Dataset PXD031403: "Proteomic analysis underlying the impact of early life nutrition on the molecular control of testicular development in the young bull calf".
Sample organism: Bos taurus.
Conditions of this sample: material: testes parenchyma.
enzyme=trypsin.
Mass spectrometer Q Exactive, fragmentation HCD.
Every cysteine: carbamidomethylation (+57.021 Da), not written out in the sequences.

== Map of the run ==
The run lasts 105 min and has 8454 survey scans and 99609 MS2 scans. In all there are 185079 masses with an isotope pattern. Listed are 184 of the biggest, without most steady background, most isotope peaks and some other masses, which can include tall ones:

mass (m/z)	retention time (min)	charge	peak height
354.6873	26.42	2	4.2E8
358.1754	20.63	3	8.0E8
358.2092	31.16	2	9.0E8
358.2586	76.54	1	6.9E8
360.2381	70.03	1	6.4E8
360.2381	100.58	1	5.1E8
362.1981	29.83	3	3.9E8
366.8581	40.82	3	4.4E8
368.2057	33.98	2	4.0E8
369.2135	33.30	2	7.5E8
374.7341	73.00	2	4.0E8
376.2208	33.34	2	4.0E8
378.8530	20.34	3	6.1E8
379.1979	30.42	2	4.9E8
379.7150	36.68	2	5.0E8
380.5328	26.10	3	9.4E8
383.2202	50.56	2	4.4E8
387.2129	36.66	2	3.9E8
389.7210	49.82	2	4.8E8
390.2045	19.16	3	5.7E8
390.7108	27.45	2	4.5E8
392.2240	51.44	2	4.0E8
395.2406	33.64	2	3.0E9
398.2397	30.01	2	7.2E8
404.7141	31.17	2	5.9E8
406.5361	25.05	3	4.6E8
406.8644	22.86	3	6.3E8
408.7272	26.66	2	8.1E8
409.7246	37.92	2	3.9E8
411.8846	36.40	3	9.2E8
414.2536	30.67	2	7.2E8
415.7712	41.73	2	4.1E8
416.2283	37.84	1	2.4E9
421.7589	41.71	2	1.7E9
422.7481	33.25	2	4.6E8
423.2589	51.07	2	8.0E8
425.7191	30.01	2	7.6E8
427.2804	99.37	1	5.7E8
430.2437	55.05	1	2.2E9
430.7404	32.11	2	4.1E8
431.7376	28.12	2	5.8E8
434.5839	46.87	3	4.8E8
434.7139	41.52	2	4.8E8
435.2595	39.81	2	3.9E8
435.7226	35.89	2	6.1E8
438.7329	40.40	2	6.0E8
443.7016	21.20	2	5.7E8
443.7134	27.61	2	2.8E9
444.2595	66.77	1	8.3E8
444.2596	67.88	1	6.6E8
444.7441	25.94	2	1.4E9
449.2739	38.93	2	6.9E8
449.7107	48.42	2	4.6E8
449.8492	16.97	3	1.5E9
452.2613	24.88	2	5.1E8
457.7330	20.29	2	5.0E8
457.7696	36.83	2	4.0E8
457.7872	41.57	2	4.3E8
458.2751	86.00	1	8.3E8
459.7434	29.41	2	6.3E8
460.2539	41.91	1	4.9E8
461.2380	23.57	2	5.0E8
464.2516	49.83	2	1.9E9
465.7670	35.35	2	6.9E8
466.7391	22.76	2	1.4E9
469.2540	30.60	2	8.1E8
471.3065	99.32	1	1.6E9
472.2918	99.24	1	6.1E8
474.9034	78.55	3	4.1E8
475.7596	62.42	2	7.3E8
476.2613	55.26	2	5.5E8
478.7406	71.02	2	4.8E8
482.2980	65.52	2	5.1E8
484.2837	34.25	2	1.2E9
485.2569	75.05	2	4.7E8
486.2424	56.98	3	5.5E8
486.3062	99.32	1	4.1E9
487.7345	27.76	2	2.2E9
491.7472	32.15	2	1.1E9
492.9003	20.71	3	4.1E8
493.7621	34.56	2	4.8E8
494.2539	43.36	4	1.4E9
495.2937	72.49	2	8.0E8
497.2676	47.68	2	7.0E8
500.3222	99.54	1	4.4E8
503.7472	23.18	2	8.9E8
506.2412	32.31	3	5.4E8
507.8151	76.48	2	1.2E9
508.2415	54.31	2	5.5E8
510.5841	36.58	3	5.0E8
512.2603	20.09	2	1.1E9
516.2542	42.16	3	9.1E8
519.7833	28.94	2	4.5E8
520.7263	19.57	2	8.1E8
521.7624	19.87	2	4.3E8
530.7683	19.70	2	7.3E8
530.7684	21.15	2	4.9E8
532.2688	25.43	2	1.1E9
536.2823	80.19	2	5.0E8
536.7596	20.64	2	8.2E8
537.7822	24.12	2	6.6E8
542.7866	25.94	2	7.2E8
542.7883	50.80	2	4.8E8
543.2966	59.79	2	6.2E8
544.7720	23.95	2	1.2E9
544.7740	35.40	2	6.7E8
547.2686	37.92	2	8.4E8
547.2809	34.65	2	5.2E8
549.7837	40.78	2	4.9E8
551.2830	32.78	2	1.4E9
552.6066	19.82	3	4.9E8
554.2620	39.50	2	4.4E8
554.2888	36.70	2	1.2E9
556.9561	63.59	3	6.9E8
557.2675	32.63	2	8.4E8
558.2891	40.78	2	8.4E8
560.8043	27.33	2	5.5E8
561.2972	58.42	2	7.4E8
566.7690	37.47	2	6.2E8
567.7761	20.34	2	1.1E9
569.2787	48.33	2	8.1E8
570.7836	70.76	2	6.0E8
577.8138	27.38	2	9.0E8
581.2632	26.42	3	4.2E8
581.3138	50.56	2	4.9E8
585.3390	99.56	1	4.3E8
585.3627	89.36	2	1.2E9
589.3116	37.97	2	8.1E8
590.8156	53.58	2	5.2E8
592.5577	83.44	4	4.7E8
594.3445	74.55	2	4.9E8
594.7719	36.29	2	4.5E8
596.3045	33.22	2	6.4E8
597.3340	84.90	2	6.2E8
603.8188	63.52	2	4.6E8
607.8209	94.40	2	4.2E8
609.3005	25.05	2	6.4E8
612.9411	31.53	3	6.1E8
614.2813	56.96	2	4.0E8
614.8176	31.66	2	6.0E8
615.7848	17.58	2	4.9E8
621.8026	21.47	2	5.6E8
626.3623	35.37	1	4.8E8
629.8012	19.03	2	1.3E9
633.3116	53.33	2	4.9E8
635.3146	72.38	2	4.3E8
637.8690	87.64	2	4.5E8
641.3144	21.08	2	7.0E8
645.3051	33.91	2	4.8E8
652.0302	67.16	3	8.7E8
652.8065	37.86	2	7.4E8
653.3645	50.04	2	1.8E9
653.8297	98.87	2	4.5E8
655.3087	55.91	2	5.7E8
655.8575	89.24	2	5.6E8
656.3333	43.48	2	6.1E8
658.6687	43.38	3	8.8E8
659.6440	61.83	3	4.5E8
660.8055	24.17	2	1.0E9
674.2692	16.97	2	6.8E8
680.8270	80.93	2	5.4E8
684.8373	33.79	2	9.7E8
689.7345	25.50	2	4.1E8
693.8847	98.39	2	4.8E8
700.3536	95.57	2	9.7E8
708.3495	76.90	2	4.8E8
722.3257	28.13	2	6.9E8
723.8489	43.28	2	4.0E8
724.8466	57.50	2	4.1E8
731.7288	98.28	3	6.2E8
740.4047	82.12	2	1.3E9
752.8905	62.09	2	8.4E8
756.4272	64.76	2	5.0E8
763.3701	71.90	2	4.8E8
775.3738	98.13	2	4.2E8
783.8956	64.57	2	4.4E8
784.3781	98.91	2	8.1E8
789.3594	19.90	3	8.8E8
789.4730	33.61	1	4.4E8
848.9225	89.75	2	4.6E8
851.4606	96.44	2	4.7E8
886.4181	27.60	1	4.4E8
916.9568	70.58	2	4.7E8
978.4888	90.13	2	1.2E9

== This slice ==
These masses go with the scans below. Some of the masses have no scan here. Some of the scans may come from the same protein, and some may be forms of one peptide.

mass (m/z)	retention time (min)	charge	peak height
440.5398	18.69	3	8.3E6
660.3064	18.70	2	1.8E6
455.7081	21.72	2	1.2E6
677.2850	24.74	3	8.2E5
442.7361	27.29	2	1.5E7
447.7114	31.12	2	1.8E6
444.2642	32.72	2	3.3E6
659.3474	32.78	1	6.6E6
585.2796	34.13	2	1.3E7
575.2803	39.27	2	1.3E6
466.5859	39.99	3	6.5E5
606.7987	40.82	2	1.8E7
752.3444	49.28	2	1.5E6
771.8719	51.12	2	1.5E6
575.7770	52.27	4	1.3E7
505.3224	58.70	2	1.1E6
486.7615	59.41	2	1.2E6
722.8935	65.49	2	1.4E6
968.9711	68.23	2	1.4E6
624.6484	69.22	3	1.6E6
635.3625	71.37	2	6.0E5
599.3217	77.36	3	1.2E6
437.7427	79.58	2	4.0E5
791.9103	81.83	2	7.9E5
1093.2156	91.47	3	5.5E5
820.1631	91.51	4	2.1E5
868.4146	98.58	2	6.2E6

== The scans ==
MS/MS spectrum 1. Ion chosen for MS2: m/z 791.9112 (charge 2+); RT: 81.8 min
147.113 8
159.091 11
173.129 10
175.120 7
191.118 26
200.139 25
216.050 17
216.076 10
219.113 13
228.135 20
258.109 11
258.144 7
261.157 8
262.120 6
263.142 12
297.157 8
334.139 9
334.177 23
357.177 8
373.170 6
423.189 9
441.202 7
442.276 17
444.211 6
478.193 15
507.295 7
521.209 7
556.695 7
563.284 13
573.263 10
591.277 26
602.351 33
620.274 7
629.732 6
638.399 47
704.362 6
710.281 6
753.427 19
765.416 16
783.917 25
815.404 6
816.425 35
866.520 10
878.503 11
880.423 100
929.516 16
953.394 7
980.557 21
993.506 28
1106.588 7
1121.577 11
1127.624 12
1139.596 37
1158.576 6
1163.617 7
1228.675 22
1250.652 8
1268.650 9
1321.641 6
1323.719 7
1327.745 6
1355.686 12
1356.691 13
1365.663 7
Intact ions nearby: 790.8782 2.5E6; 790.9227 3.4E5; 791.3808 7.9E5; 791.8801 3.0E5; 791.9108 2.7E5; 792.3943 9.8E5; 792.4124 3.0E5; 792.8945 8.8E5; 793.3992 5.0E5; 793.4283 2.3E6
Ranking:
  NLSFNELYPSGTLK (prob. 0.99)
From: AT-hook containing transcription factor 1 (AHCTF1, A0ABI0NZI5)
Peak annotations:
y1 147.113
a2 200.139
b2 228.135
b3-H2O 297.157
y6 602.351
y7 765.416
y8 878.503
y10 1121.577
y11-H2O 1250.652
y11 1268.650
y12 1355.686
y12 isotope 1356.691

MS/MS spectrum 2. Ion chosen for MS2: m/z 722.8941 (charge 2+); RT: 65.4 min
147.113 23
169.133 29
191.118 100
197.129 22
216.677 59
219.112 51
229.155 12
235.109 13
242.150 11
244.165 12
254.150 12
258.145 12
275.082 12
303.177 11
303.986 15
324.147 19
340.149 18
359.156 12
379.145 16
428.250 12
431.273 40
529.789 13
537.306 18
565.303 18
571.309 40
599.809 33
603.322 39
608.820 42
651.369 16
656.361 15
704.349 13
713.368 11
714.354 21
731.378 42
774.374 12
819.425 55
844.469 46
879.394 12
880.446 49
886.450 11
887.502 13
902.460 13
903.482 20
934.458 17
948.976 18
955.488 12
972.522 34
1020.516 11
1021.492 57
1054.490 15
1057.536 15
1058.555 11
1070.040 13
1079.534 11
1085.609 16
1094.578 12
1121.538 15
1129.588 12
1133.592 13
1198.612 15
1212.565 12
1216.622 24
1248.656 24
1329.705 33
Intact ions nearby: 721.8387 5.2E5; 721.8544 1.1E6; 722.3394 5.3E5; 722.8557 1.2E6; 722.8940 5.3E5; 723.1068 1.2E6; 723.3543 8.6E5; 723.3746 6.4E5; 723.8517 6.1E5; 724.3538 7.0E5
Ranking:
  PVGPPPERDIASLP (prob. 0.99)
From: Allograft inflammatory factor 1 (AIF1L, A0A3Q1LZC1)
Peak annotations:
a2 169.133
b2 197.129
y2 229.155
b3 254.150
b10++ 529.789
b11++ 565.303
b12-H2O++ 599.809
b12++ 608.820
b13-H2O++ 656.361
b10 1058.555
y10 1094.578
b11 1129.588
b12-H2O 1198.612
b12 1216.622
y12 1248.656
b13 1329.705

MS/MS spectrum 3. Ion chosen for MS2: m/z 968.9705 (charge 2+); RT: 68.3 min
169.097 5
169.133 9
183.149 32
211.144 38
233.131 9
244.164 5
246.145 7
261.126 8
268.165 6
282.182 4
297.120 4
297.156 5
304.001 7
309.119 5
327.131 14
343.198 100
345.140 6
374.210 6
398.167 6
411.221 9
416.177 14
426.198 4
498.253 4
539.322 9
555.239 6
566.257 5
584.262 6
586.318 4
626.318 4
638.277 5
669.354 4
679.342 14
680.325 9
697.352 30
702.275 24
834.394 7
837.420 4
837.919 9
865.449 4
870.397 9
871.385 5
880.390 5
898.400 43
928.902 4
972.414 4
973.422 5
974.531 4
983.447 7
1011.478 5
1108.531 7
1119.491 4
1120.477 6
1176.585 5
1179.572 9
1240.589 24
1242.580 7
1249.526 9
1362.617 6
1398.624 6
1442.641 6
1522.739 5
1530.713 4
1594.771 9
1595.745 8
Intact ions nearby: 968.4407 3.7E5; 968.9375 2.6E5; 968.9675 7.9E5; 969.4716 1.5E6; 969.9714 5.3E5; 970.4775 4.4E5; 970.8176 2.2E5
Ranking:
  ESQAPALPAQEEM(+15.99)PVPLGG (prob. 0.90)
From: Apolipoprotein A-IV (APOA4, Q32PJ2)
Peak annotations:
AP internal 169.097
LP-CO internal 183.149
LP internal 211.144
y3 246.145
PLG internal 268.165
PAL internal 282.182
QAP internal 297.156
b3-H2O 327.131
y4 343.198
b3 345.140
b4-H2O 398.167
b4 416.177
PAQE internal 426.198
y6 539.322
PAQEE internal 555.239
b6-H2O 566.257
b6 584.262
a7 669.354
b7-H2O 679.342
b7-NH3 680.325
b7 697.352
PAQEEM(+15.99) internal 702.275
b9 865.449
y12-CH4SO 1176.585
y12 1240.589
b13 1398.624

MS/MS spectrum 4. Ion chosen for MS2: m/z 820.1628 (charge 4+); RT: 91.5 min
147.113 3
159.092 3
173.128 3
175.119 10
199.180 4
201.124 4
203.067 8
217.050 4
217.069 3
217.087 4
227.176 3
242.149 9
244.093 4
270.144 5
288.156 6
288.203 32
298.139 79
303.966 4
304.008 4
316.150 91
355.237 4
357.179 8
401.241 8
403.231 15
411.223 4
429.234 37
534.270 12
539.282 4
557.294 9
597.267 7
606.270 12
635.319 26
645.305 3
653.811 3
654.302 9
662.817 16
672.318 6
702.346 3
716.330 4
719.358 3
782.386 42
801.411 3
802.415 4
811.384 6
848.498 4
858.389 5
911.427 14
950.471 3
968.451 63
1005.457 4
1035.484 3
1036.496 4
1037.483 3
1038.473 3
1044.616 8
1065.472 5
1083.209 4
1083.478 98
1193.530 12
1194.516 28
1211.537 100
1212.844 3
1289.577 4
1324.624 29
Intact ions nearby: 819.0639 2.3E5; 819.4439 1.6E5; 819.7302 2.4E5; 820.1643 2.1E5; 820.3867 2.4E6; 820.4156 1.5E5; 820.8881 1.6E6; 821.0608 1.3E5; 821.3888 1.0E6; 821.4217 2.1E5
Ranking:
  LSQTSNVDKEEEAVAIEM(+15.99)NEPVQLTFALR (prob. 0.90)
From: Proliferating cell nuclear antigen (PCNA, Q3ZBW4)
Peak annotations:
a2 173.128
y1 175.119
b2 201.124
y2 288.203
b13++ 716.330
y13++ 782.386
y7 848.498
y9 1044.616
Another precursor seems to contribute: DSLLQDGEFTMDLR (2+, m/z 820.38): b2 203.067, b3 316.150, y3 403.231, b4 429.234, y4 534.270, b5 557.294, y5 635.319, b6 672.318, b8 858.389, y7 911.427, y8 968.451, b9 1005.457, y9 1083.478, y10 1211.537, y11 1324.624

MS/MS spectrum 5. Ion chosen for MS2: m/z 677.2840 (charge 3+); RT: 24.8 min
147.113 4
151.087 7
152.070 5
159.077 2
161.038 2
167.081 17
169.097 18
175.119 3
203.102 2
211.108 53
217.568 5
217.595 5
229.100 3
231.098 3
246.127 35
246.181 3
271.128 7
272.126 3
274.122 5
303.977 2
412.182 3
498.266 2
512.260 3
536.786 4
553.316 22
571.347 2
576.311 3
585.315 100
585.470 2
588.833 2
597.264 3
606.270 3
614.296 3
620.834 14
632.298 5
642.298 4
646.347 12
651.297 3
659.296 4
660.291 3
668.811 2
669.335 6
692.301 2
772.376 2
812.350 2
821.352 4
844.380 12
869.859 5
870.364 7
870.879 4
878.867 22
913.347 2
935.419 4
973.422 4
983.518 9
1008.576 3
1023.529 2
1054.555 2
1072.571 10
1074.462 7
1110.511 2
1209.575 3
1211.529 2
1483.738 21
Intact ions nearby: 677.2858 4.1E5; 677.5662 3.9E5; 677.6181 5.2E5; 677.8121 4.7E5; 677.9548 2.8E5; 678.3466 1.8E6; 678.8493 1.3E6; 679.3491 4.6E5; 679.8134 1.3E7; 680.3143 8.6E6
Ranking:
  CIDEETAHTEPDAQEER (prob. 0.99)
From: AT-hook containing transcription factor 1 (AHCTF1, A0ABI0NZI5)
Peak annotations:
y1 175.119
a2 246.127
y4-H2O++ 272.126
b2 274.122
PDAQ internal 412.182
y10-H2O++ 597.264
y10++ 606.270
y5-H2O 614.296
y5 632.298
y14-H2O++ 812.350
y14++ 821.352
y7 844.380
y15-H2O++ 869.859
y15-NH3++ 870.364
y15++ 878.867
y16++ 935.419
y8 973.422
y9 1074.462
y10 1211.529

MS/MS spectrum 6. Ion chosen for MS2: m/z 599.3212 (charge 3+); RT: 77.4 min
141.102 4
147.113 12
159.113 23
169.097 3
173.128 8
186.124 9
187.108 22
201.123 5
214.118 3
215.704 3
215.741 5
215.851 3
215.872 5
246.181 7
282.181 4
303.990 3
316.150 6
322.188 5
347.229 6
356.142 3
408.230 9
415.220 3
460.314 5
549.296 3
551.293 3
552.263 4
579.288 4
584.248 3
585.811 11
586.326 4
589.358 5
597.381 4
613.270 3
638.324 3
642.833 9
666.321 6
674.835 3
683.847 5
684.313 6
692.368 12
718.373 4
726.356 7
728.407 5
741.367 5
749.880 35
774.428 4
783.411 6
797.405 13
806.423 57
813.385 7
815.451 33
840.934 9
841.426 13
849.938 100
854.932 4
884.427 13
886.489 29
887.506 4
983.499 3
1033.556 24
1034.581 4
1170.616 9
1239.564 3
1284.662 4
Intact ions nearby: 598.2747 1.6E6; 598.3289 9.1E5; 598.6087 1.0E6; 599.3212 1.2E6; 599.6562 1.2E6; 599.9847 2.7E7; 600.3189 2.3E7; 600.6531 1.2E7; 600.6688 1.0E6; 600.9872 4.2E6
Ranking:
  NVQPWHAGQYEILLK (prob. 0.90)
From: Myosin light chain kinase, smooth muscle (MYLK, A0AAA9SPU5)
Peak annotations:
y1 147.113
a2 186.124
b2 214.118
y10++ 586.326
y13-NH3++ 783.411
y9 1034.581
Another precursor seems to contribute: VSLDVNHFAPEELTVK (3+, m/z 599.98): b2 187.108, y2 246.181, y3 347.229, b4 415.220, y4 460.314, y5 589.358, y7 815.451, y8 886.489, b9 983.499, y9 1033.556, y10 1170.616, y11 1284.662

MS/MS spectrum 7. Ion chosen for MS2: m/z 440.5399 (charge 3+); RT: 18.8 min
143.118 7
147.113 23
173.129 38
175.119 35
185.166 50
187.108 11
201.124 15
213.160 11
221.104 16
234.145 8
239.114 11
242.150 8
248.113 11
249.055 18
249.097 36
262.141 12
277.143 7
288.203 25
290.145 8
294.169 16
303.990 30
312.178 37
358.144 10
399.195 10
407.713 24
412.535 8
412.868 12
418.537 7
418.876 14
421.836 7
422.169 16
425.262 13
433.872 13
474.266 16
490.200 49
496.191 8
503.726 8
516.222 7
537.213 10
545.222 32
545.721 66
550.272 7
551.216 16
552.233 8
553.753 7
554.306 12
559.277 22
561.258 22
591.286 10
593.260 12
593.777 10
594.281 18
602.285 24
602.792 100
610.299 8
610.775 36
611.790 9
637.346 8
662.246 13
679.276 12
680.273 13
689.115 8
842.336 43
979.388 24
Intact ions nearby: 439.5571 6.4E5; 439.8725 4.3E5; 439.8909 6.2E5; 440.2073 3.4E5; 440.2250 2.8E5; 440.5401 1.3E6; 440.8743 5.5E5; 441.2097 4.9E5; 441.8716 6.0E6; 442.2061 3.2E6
Ranking:
  VLQHYQECDK (prob. 0.99)
From: Mitochondrial carrier homolog 2 (MTCH2, Q9N285)
Peak annotations:
y1 147.113
a2 185.166
b2 213.160
y2 262.141
y3 422.169
y7++ 490.200
y8-H2O++ 545.222
y8-NH3++ 545.721
y4 551.216
y9++ 610.775
y5-NH3 662.246
y5 679.276
y6 842.336
y7 979.388

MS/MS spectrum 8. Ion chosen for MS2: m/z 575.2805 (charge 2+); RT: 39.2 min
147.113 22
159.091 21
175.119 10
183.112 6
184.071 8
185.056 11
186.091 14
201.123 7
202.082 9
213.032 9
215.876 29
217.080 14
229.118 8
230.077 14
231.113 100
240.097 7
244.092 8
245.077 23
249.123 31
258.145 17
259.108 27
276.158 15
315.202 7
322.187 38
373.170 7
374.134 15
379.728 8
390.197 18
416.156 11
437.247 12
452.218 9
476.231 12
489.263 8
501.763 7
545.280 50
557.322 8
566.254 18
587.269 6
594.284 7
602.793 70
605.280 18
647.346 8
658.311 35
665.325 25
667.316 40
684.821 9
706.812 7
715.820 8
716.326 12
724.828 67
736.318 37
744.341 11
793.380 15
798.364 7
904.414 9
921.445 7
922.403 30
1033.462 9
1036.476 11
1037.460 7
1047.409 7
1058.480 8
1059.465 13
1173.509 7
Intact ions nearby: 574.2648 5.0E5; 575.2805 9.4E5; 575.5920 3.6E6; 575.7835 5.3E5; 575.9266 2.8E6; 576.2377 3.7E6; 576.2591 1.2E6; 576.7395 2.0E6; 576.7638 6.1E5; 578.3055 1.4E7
Ranking:
  LDQQVEDFR (prob. 0.90)
From: Apolipoprotein A-IV (APOA4, Q32PJ2)
Peak annotations:
y1 175.119
a2 201.123
b2 229.118
y2 322.187
y7-H2O++ 452.218
y4 566.254
y5 665.325
y6 793.380
y7-NH3 904.414
y7 921.445
y8 1036.476
Another precursor seems to contribute: NDWMEAEEK (2+, m/z 576.24): y1 147.113, b2 230.077, y2 276.158, b3 416.156, y4 476.231, y5 605.280, y6 736.318, y7 922.403

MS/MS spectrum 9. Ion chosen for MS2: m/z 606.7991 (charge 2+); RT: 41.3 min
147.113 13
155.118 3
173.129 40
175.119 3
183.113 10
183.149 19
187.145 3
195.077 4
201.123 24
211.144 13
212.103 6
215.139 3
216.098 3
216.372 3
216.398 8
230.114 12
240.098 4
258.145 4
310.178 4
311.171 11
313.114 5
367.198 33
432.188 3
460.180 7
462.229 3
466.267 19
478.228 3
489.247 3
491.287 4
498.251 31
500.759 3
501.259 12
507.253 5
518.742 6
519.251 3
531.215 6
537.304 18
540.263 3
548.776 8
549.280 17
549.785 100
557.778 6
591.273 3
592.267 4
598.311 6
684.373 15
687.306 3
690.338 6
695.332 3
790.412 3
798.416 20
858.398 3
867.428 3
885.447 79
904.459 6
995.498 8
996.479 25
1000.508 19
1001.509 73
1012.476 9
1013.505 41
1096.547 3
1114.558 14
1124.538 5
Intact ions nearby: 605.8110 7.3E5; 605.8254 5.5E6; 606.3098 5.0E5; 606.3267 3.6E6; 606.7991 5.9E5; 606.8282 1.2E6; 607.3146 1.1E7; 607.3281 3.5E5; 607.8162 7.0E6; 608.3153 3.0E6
Ranking:
  TVGPYGETFNK (prob. 0.90)
From: Apolipoprotein A-IV (APOA4, Q32PJ2)
Peak annotations:
y1 147.113
a2 173.129
b2-H2O 183.113
b2 201.123
b3 258.145
y8++ 478.228
y6 695.332
y7 858.398
y9 1012.476
Another precursor seems to contribute: VTQSNFAVGYK (2+, m/z 607.32): y2 310.178, y3 367.198, y4 466.267, y5 537.304, y6 684.373, y7 798.416, y8 885.447, y9 1013.505, y10 1114.558

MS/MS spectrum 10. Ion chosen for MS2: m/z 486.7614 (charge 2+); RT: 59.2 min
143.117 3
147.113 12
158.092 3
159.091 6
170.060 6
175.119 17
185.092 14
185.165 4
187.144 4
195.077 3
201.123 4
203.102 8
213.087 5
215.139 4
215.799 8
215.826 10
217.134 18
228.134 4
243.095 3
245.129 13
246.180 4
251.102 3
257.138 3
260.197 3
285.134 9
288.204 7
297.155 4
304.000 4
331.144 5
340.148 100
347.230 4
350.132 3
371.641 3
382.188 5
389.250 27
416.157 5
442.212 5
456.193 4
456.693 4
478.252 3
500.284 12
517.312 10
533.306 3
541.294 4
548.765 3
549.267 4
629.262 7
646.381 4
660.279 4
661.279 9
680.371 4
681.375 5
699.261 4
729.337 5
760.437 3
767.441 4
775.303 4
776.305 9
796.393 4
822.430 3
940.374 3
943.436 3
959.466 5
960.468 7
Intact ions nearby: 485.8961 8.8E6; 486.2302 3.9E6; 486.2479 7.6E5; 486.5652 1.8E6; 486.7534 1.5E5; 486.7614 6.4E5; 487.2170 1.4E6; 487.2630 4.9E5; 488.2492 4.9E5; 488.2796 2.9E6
Ranking:
  DPNLWTVK (prob. 0.90)
From: Transcription elongation factor SPT5 (SUPT5H, A0A3Q1MQ76)
Peak annotations:
y1 147.113
W immonium 159.091
a2 185.092
b2-H2O 195.077
b2 213.087
y2 246.180
y3 347.230
precursor-NH3++ 478.252
y4 533.306
y5 646.381
y6 760.437
Another precursor seems to contribute: DPFHYDYQTLR (3+, m/z 485.56): y1 175.119, y2 288.204, y3 389.250, y4 517.312, b5 660.279, y5 680.371, b6 775.303

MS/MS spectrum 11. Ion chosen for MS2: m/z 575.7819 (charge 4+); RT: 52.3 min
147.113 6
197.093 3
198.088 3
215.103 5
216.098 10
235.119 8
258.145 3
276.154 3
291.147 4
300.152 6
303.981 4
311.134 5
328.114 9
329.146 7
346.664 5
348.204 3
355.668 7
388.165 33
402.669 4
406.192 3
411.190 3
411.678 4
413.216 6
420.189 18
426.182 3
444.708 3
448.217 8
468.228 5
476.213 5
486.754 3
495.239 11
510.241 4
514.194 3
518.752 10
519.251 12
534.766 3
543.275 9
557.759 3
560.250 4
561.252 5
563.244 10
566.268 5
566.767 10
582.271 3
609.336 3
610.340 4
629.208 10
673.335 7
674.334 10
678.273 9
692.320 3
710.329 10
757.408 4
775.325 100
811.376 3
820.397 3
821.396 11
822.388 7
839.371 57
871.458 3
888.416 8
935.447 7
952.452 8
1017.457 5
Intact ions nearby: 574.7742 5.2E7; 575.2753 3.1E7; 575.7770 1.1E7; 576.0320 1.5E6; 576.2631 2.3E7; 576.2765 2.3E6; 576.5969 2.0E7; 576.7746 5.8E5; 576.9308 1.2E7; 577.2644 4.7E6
Ranking:
  TPISDDPPDTQEIHVIEHEK (prob. 0.60)
  other (prob. 0.40)
From: AT-hook containing transcription factor 1 (AHCTF1, A0ABI0NZI5), if the peptide is right
Peak annotations:
y1 147.113
y2-H2O 258.145
y2 276.154
y3 413.216
y11-NH3++ 673.335
b17-H2O++ 935.447

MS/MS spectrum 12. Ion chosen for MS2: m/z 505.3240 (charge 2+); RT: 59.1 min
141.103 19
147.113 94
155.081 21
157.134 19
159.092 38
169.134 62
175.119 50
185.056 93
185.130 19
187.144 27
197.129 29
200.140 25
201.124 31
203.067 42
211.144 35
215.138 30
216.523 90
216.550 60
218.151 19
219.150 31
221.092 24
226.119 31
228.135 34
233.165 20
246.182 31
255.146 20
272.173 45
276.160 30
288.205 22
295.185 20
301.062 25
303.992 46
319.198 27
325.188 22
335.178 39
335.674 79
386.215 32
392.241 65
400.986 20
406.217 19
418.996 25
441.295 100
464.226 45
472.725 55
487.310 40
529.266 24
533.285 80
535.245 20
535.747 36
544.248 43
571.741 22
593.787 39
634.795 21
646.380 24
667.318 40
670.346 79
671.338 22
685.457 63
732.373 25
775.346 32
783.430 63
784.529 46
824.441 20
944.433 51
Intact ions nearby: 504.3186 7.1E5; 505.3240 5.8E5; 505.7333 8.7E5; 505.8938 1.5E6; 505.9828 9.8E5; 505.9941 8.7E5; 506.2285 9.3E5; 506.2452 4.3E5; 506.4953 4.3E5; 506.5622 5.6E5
Ranking:
  AGPVQVLVVK (prob. 0.99)
From: Atlastin-1 (ATL1, Q58D72)
Peak annotations:
y1 147.113
b3 226.119
y2 246.182
b4 325.188
y8++ 441.295
y6 685.457
y7 784.529

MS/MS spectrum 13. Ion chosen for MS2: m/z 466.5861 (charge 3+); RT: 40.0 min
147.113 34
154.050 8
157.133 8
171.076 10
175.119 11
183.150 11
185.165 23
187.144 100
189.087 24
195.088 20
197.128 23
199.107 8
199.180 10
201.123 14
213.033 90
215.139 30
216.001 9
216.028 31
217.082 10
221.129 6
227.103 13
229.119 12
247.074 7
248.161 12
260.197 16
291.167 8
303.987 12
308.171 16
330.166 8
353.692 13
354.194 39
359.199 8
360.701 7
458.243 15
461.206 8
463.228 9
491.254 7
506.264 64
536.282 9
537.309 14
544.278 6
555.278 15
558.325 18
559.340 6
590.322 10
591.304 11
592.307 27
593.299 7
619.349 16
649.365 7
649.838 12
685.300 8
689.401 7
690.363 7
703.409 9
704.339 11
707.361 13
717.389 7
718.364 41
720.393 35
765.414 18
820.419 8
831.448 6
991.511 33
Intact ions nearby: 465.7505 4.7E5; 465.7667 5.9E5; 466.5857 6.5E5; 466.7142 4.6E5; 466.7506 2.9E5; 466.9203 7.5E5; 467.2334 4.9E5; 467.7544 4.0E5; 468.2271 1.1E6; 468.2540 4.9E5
Ranking:
  VLGHPEPLTGSYK (prob. 0.90)
From: DNA polymerase alpha subunit B (POLA2, Q58D13)
Peak annotations:
y1 147.113
a2 185.165
y3++ 199.107
y5 555.278
y11++ 593.299
y12++ 649.838
y7 765.414
y9 991.511

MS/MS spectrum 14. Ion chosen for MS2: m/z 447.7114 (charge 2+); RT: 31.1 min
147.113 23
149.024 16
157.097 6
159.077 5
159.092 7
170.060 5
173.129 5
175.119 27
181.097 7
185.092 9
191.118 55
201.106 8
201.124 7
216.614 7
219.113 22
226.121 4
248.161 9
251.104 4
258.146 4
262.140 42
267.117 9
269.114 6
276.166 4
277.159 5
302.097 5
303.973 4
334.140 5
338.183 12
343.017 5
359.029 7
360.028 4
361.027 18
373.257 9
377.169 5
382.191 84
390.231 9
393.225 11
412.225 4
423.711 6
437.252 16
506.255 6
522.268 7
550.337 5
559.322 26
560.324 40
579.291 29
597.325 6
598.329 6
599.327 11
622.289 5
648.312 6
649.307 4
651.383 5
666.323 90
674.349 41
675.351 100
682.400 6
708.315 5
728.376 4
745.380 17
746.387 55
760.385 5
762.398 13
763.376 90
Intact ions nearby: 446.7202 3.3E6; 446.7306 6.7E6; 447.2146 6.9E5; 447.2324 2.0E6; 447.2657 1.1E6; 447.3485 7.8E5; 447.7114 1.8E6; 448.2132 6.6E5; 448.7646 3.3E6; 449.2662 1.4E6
Ranking:
  MPSGEFAR (prob. 0.99)
From: Proliferating cell nuclear antigen (PCNA, Q3ZBW4)
Peak annotations:
y1 175.119
a2 201.106
GEF internal 334.140
y7++ 382.191
y3 393.225
y4 522.268
y5 579.291
y6-H2O 648.312
y6 666.323
y7 763.376

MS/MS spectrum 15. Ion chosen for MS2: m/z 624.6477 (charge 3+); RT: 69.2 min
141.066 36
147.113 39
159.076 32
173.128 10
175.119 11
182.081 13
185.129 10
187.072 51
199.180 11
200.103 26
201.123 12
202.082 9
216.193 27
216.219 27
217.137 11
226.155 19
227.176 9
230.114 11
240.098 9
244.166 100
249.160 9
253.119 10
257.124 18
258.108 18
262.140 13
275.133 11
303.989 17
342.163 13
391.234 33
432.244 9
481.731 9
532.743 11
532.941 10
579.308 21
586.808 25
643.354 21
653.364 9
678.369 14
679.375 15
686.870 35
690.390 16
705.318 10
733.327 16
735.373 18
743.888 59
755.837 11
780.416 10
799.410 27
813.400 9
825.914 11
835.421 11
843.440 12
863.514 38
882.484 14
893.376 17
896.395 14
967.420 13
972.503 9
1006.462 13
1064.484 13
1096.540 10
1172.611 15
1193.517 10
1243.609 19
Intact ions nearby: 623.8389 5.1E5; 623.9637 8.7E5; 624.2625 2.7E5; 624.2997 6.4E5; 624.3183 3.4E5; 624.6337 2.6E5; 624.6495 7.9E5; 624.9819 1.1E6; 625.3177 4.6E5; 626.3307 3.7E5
Ranking:
  ADAQNSLGDHPLYVFPK (prob. 0.99)
From: Oncostatin-M-specific receptor subunit beta (OSMR, F1MGK8)
Peak annotations:
y1 147.113
a2 159.076
SL-CO internal 173.128
b2 187.072
AQ internal 200.103
SL internal 201.123
NS internal 202.082
y2-H2O 226.155
a3 230.114
b3-H2O 240.098
y2 244.166
b3 258.108
y3 391.234
y10++ 586.808
y11++ 643.354
y5 653.364
y12++ 686.870
y13-NH3++ 735.373
y13++ 743.888
y14-NH3++ 799.410
y15++ 843.440
y10 1172.611

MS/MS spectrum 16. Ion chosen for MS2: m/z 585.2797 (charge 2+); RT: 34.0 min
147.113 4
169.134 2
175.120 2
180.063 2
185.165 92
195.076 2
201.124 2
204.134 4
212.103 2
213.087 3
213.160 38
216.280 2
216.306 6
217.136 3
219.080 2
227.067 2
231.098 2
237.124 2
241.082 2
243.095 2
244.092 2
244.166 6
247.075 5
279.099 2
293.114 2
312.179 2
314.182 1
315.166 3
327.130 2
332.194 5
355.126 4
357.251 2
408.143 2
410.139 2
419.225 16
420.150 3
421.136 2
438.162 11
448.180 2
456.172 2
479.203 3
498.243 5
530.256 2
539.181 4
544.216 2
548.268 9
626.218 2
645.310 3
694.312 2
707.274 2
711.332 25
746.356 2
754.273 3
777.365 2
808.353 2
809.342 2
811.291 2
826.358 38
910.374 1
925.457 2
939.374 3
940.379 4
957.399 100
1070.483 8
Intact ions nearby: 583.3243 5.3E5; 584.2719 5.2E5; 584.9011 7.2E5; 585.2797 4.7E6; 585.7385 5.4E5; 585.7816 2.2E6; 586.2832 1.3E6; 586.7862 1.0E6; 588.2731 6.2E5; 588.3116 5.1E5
Ranking:
  VIMDYESQGK (prob. 0.99)
From: Purine nucleoside phosphorylase (PNP, P55859)
Peak annotations:
y1 147.113
a2 185.165
y2 204.134
b2 213.160
MD-CO internal 219.080
MD internal 247.075
DY internal 279.099
YE internal 293.114
y3-H2O 314.182
y3-NH3 315.166
y3 332.194
DYE internal 408.143
MDY internal 410.139
y4 419.225
y8++ 479.203
y5-H2O 530.256
MDYE internal 539.181
y5 548.268
y6 711.332
y7-H2O 808.353
y7 826.358
y8-NH3 940.379
y8 957.399
y9 1070.483

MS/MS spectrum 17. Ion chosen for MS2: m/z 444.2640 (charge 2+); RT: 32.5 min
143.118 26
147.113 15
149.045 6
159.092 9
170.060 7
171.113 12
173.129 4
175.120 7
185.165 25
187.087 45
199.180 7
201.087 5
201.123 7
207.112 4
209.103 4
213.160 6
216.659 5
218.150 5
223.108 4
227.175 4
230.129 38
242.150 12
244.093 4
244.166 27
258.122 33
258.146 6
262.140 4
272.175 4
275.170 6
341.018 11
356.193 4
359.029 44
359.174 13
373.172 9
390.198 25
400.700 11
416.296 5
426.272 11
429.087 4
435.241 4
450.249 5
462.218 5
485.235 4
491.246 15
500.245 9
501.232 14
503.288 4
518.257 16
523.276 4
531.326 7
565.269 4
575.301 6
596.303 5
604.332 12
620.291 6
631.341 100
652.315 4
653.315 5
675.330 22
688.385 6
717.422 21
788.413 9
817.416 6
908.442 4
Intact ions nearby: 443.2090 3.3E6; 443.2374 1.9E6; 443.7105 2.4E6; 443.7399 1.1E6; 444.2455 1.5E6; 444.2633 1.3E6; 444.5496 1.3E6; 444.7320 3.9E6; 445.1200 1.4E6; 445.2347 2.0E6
Ranking:
  AVLLTQDK (prob. 0.99)
From: tRNA (guanine(6)-N(2))-methyltransferase THUMP3 (THUMPD3, Q2T9W2)
Peak annotations:
a2 143.118
y1 147.113
b2 171.113
y2 262.140
y3-NH3 373.172
y3 390.198
y4 491.246
y5 604.332

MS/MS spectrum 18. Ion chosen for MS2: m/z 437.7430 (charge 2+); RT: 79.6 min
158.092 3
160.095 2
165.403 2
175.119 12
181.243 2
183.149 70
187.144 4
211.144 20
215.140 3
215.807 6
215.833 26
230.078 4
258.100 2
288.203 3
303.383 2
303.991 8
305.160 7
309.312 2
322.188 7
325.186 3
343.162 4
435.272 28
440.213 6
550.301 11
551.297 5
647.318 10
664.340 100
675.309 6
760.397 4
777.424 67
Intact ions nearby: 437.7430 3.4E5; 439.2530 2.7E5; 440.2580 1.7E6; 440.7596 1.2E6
Ranking:
  PLNDIFR (prob. 0.99)
From: Lysosome-associated membrane glycoprotein 2 (LAMP2, G3MXJ5)
Peak annotations:
y1-NH3 158.092
y1 175.119
a2 183.149
b2 211.144
ND internal 230.078
y2-NH3 305.160
y2 322.188
b3 325.186
LND internal 343.162
y3 435.272
b4 440.213
y4 550.301
y5-NH3 647.318
y5 664.340
y6-NH3 760.397
y6 777.424

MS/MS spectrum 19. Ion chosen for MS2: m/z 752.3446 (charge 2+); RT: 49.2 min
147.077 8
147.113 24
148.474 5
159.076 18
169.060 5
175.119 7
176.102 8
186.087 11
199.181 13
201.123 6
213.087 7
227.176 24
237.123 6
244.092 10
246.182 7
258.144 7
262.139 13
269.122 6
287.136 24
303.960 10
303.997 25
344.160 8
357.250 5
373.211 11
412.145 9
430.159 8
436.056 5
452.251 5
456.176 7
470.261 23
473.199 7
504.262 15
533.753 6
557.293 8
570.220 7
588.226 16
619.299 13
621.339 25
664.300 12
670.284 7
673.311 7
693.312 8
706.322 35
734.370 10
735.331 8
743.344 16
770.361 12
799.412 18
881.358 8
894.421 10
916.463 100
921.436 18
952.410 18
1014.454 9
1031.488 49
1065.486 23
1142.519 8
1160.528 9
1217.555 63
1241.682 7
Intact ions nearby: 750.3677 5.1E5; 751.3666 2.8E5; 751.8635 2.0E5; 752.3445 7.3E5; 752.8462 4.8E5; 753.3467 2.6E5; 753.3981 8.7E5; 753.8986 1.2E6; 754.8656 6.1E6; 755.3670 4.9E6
Ranking:
  TGQGEDPLSDELDK (prob. 0.99)
From: E3 UFM1-protein ligase 1 (UFL1, A1A4I9)
Peak annotations:
y1 147.113
b2 159.076
GQ internal 186.087
LS internal 201.123
DP internal 213.087
y2 262.139
b3-H2O 269.122
b3 287.136
b4 344.160
QGED internal 430.159
b5-NH3 456.176
b5 473.199
y4 504.262
b6-H2O 570.220
b6 588.226
y5 619.299
y12-H2O++ 664.300
y12++ 673.311
y13-NH3++ 693.312
y6 706.322
precursor-H2O++ 743.344
y8 916.463
y9-NH3 1014.454
y9 1031.488
y10-H2O 1142.519
y10 1160.528
y11 1217.555

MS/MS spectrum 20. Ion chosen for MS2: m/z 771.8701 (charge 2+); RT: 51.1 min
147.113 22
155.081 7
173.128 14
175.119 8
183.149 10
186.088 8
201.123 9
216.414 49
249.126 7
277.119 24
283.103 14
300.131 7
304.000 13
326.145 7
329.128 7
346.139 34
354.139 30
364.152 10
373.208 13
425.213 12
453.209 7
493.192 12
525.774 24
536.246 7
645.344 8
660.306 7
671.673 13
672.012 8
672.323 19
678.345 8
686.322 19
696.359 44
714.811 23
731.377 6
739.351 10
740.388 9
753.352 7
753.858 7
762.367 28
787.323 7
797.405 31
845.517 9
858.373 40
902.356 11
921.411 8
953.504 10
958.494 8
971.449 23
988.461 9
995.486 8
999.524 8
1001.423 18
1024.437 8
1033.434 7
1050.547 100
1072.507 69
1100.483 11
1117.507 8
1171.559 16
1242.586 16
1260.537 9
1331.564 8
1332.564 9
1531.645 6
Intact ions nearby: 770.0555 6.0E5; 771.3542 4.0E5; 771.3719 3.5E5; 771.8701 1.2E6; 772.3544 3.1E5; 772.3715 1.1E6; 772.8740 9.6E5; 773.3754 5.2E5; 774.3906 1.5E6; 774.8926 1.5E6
Ranking:
  DTFEPGVTPPEPEK (prob. 0.99)
From: AT-hook containing transcription factor 1 (AHCTF1, A0ABI0NZI5)
Peak annotations:
y1 147.113
b3-H2O 346.139
b3 364.152
y3 373.208
b4 493.192
y10++ 525.774
y6-H2O 678.345
y6 696.359
y7 797.405
y9 953.504
y10 1050.547

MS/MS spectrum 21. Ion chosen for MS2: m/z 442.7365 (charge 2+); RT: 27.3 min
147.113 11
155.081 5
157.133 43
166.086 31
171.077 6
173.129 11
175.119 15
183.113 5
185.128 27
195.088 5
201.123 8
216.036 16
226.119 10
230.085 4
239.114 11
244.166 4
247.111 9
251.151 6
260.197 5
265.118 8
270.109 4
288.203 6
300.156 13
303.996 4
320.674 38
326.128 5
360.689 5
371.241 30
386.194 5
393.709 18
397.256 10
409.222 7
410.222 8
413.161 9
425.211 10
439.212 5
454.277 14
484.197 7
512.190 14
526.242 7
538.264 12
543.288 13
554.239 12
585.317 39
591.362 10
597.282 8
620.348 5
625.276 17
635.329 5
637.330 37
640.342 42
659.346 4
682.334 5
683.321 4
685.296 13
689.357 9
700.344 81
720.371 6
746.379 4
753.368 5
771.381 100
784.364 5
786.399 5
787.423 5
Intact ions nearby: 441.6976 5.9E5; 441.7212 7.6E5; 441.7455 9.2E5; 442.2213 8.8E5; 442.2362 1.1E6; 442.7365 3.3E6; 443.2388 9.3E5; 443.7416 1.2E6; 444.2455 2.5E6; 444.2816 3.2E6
Ranking:
  IADMGHLK (prob. 0.99)
From: Proliferating cell nuclear antigen (PCNA, Q3ZBW4)
Peak annotations:
y1 147.113
a2 157.133
b2 185.128
GH internal 195.088
HL internal 251.151
y2 260.197
b3 300.156
MGH internal 326.128
y7++ 386.194
y3 397.256
MGHL internal 439.212
y4 454.277
y5 585.317
a6 597.282
b6 625.276
y6-H2O 682.334
y6-NH3 683.321
y6 700.344
y7-H2O 753.368
y7 771.381

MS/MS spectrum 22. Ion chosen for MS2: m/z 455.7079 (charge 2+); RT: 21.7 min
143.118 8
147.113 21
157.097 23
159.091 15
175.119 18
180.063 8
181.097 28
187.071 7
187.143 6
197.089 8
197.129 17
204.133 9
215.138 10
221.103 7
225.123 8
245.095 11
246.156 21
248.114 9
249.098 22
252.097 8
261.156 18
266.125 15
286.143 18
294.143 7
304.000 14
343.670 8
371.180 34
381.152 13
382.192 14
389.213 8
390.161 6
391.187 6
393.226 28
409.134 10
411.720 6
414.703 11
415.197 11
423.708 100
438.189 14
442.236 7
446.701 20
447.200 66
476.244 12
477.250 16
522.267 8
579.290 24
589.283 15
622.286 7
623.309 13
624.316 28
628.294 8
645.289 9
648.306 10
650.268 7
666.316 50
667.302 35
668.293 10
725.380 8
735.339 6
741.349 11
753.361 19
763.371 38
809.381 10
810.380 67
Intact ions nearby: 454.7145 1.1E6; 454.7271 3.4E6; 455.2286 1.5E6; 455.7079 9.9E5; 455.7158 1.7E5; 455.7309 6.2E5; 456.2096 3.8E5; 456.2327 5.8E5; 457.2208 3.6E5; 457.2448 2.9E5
Against scan 14, the neutral mass is about 15.99 Da heavier. Shared peaks include that scan's y1, y3, y4, y5, y6, y7 and y7++.
Ranking:
  M(+15.99)PSGEFAR (prob. 0.99)
From: Proliferating cell nuclear antigen (PCNA, Q3ZBW4)
Peak annotations:
y1 175.119
b2-CH4SO 181.097
b2 245.095
y2 246.156
y7++ 382.192
y3 393.226
precursor-CH4SO++ 423.708
precursor-H2O++ 446.701
precursor-NH3++ 447.200
y4 522.267
y5 579.290
y6-H2O 648.306
y6 666.316
y7 763.371

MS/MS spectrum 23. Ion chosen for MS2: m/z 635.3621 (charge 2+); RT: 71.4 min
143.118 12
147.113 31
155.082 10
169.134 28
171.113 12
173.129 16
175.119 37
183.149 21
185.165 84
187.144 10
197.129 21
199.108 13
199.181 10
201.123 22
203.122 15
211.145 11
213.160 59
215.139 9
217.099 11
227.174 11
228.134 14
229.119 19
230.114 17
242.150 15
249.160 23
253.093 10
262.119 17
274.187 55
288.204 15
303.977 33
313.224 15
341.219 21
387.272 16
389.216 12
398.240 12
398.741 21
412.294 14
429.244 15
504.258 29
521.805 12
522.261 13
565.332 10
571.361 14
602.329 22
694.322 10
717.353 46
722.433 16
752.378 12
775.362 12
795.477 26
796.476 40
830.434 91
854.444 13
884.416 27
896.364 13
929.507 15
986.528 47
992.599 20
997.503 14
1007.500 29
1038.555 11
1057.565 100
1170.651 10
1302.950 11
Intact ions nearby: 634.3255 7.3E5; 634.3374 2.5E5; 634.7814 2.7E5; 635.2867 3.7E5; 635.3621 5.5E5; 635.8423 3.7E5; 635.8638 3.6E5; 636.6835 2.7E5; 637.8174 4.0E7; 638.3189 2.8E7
Ranking:
  VLAGVLDNVDVR (prob. 0.99)
From: Carbohydrate sulfotransferase (CHST14, A3KMX1)
Peak annotations:
y1 175.119
a2 185.165
LD-CO internal 201.123
b2 213.160
AGV internal 228.134
LD internal 229.119
LAG internal 242.150
y2 274.187
a4 313.224
b4 341.219
y3 389.216
y5 602.329
y6 717.353
y7 830.434
y8 929.507
y9 986.528
y10 1057.565
y11 1170.651

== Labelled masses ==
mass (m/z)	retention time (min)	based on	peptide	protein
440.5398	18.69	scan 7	VLQHYQECDK	MTCH2
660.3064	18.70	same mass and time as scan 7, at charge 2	VLQHYQECDK	MTCH2
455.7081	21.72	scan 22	M(+15.99)PSGEFAR	PCNA
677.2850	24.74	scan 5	CIDEETAHTEPDAQEER	AHCTF1
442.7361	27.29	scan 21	IADMGHLK	PCNA
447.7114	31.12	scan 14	MPSGEFAR	PCNA
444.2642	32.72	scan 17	AVLLTQDK	THUMPD3
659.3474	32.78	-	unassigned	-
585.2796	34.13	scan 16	VIMDYESQGK	PNP
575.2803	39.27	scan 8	LDQQVEDFR	APOA4
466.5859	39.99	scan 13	VLGHPEPLTGSYK	POLA2
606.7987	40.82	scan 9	TVGPYGETFNK	APOA4
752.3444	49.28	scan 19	TGQGEDPLSDELDK	UFL1
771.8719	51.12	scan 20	DTFEPGVTPPEPEK	AHCTF1
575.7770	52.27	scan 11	TPISDDPPDTQEIHVIEHEK (uncertain)	AHCTF1, if the peptide is right
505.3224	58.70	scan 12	AGPVQVLVVK	ATL1
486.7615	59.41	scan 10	DPNLWTVK	SUPT5H
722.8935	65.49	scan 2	PVGPPPERDIASLP	AIF1L
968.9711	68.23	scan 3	ESQAPALPAQEEM(+15.99)PVPLGG	APOA4
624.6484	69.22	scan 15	ADAQNSLGDHPLYVFPK	OSMR
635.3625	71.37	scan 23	VLAGVLDNVDVR	CHST14
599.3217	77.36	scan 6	NVQPWHAGQYEILLK	MYLK
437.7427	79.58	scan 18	PLNDIFR	LAMP2
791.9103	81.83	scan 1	NLSFNELYPSGTLK	AHCTF1
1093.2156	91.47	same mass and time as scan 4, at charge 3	LSQTSNVDKEEEAVAIEM(+15.99)NEPVQLTFALR	PCNA
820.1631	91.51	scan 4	LSQTSNVDKEEEAVAIEM(+15.99)NEPVQLTFALR	PCNA
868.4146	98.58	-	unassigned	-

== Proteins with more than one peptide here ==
- Scans 1, 5 and 20: 3 peptides of AT-hook containing transcription factor 1 (AHCTF1, A0ABI0NZI5). These scans cover residues 1406-1419, 1583-1596 and 2111-2127 of its 2311 residues. Scan 11 may belong here too.
- Scans 3, 8 and 9: 3 peptides of Apolipoprotein A-IV (APOA4, Q32PJ2). These scans cover residues 296-304, 306-316 and 362-380 of its 380 residues.
- Scans 4, 14, 21 and 22: 3 peptides of Proliferating cell nuclear antigen (PCNA, Q3ZBW4). These scans cover residues 139-146, 182-210 and 241-248 of its 261 residues.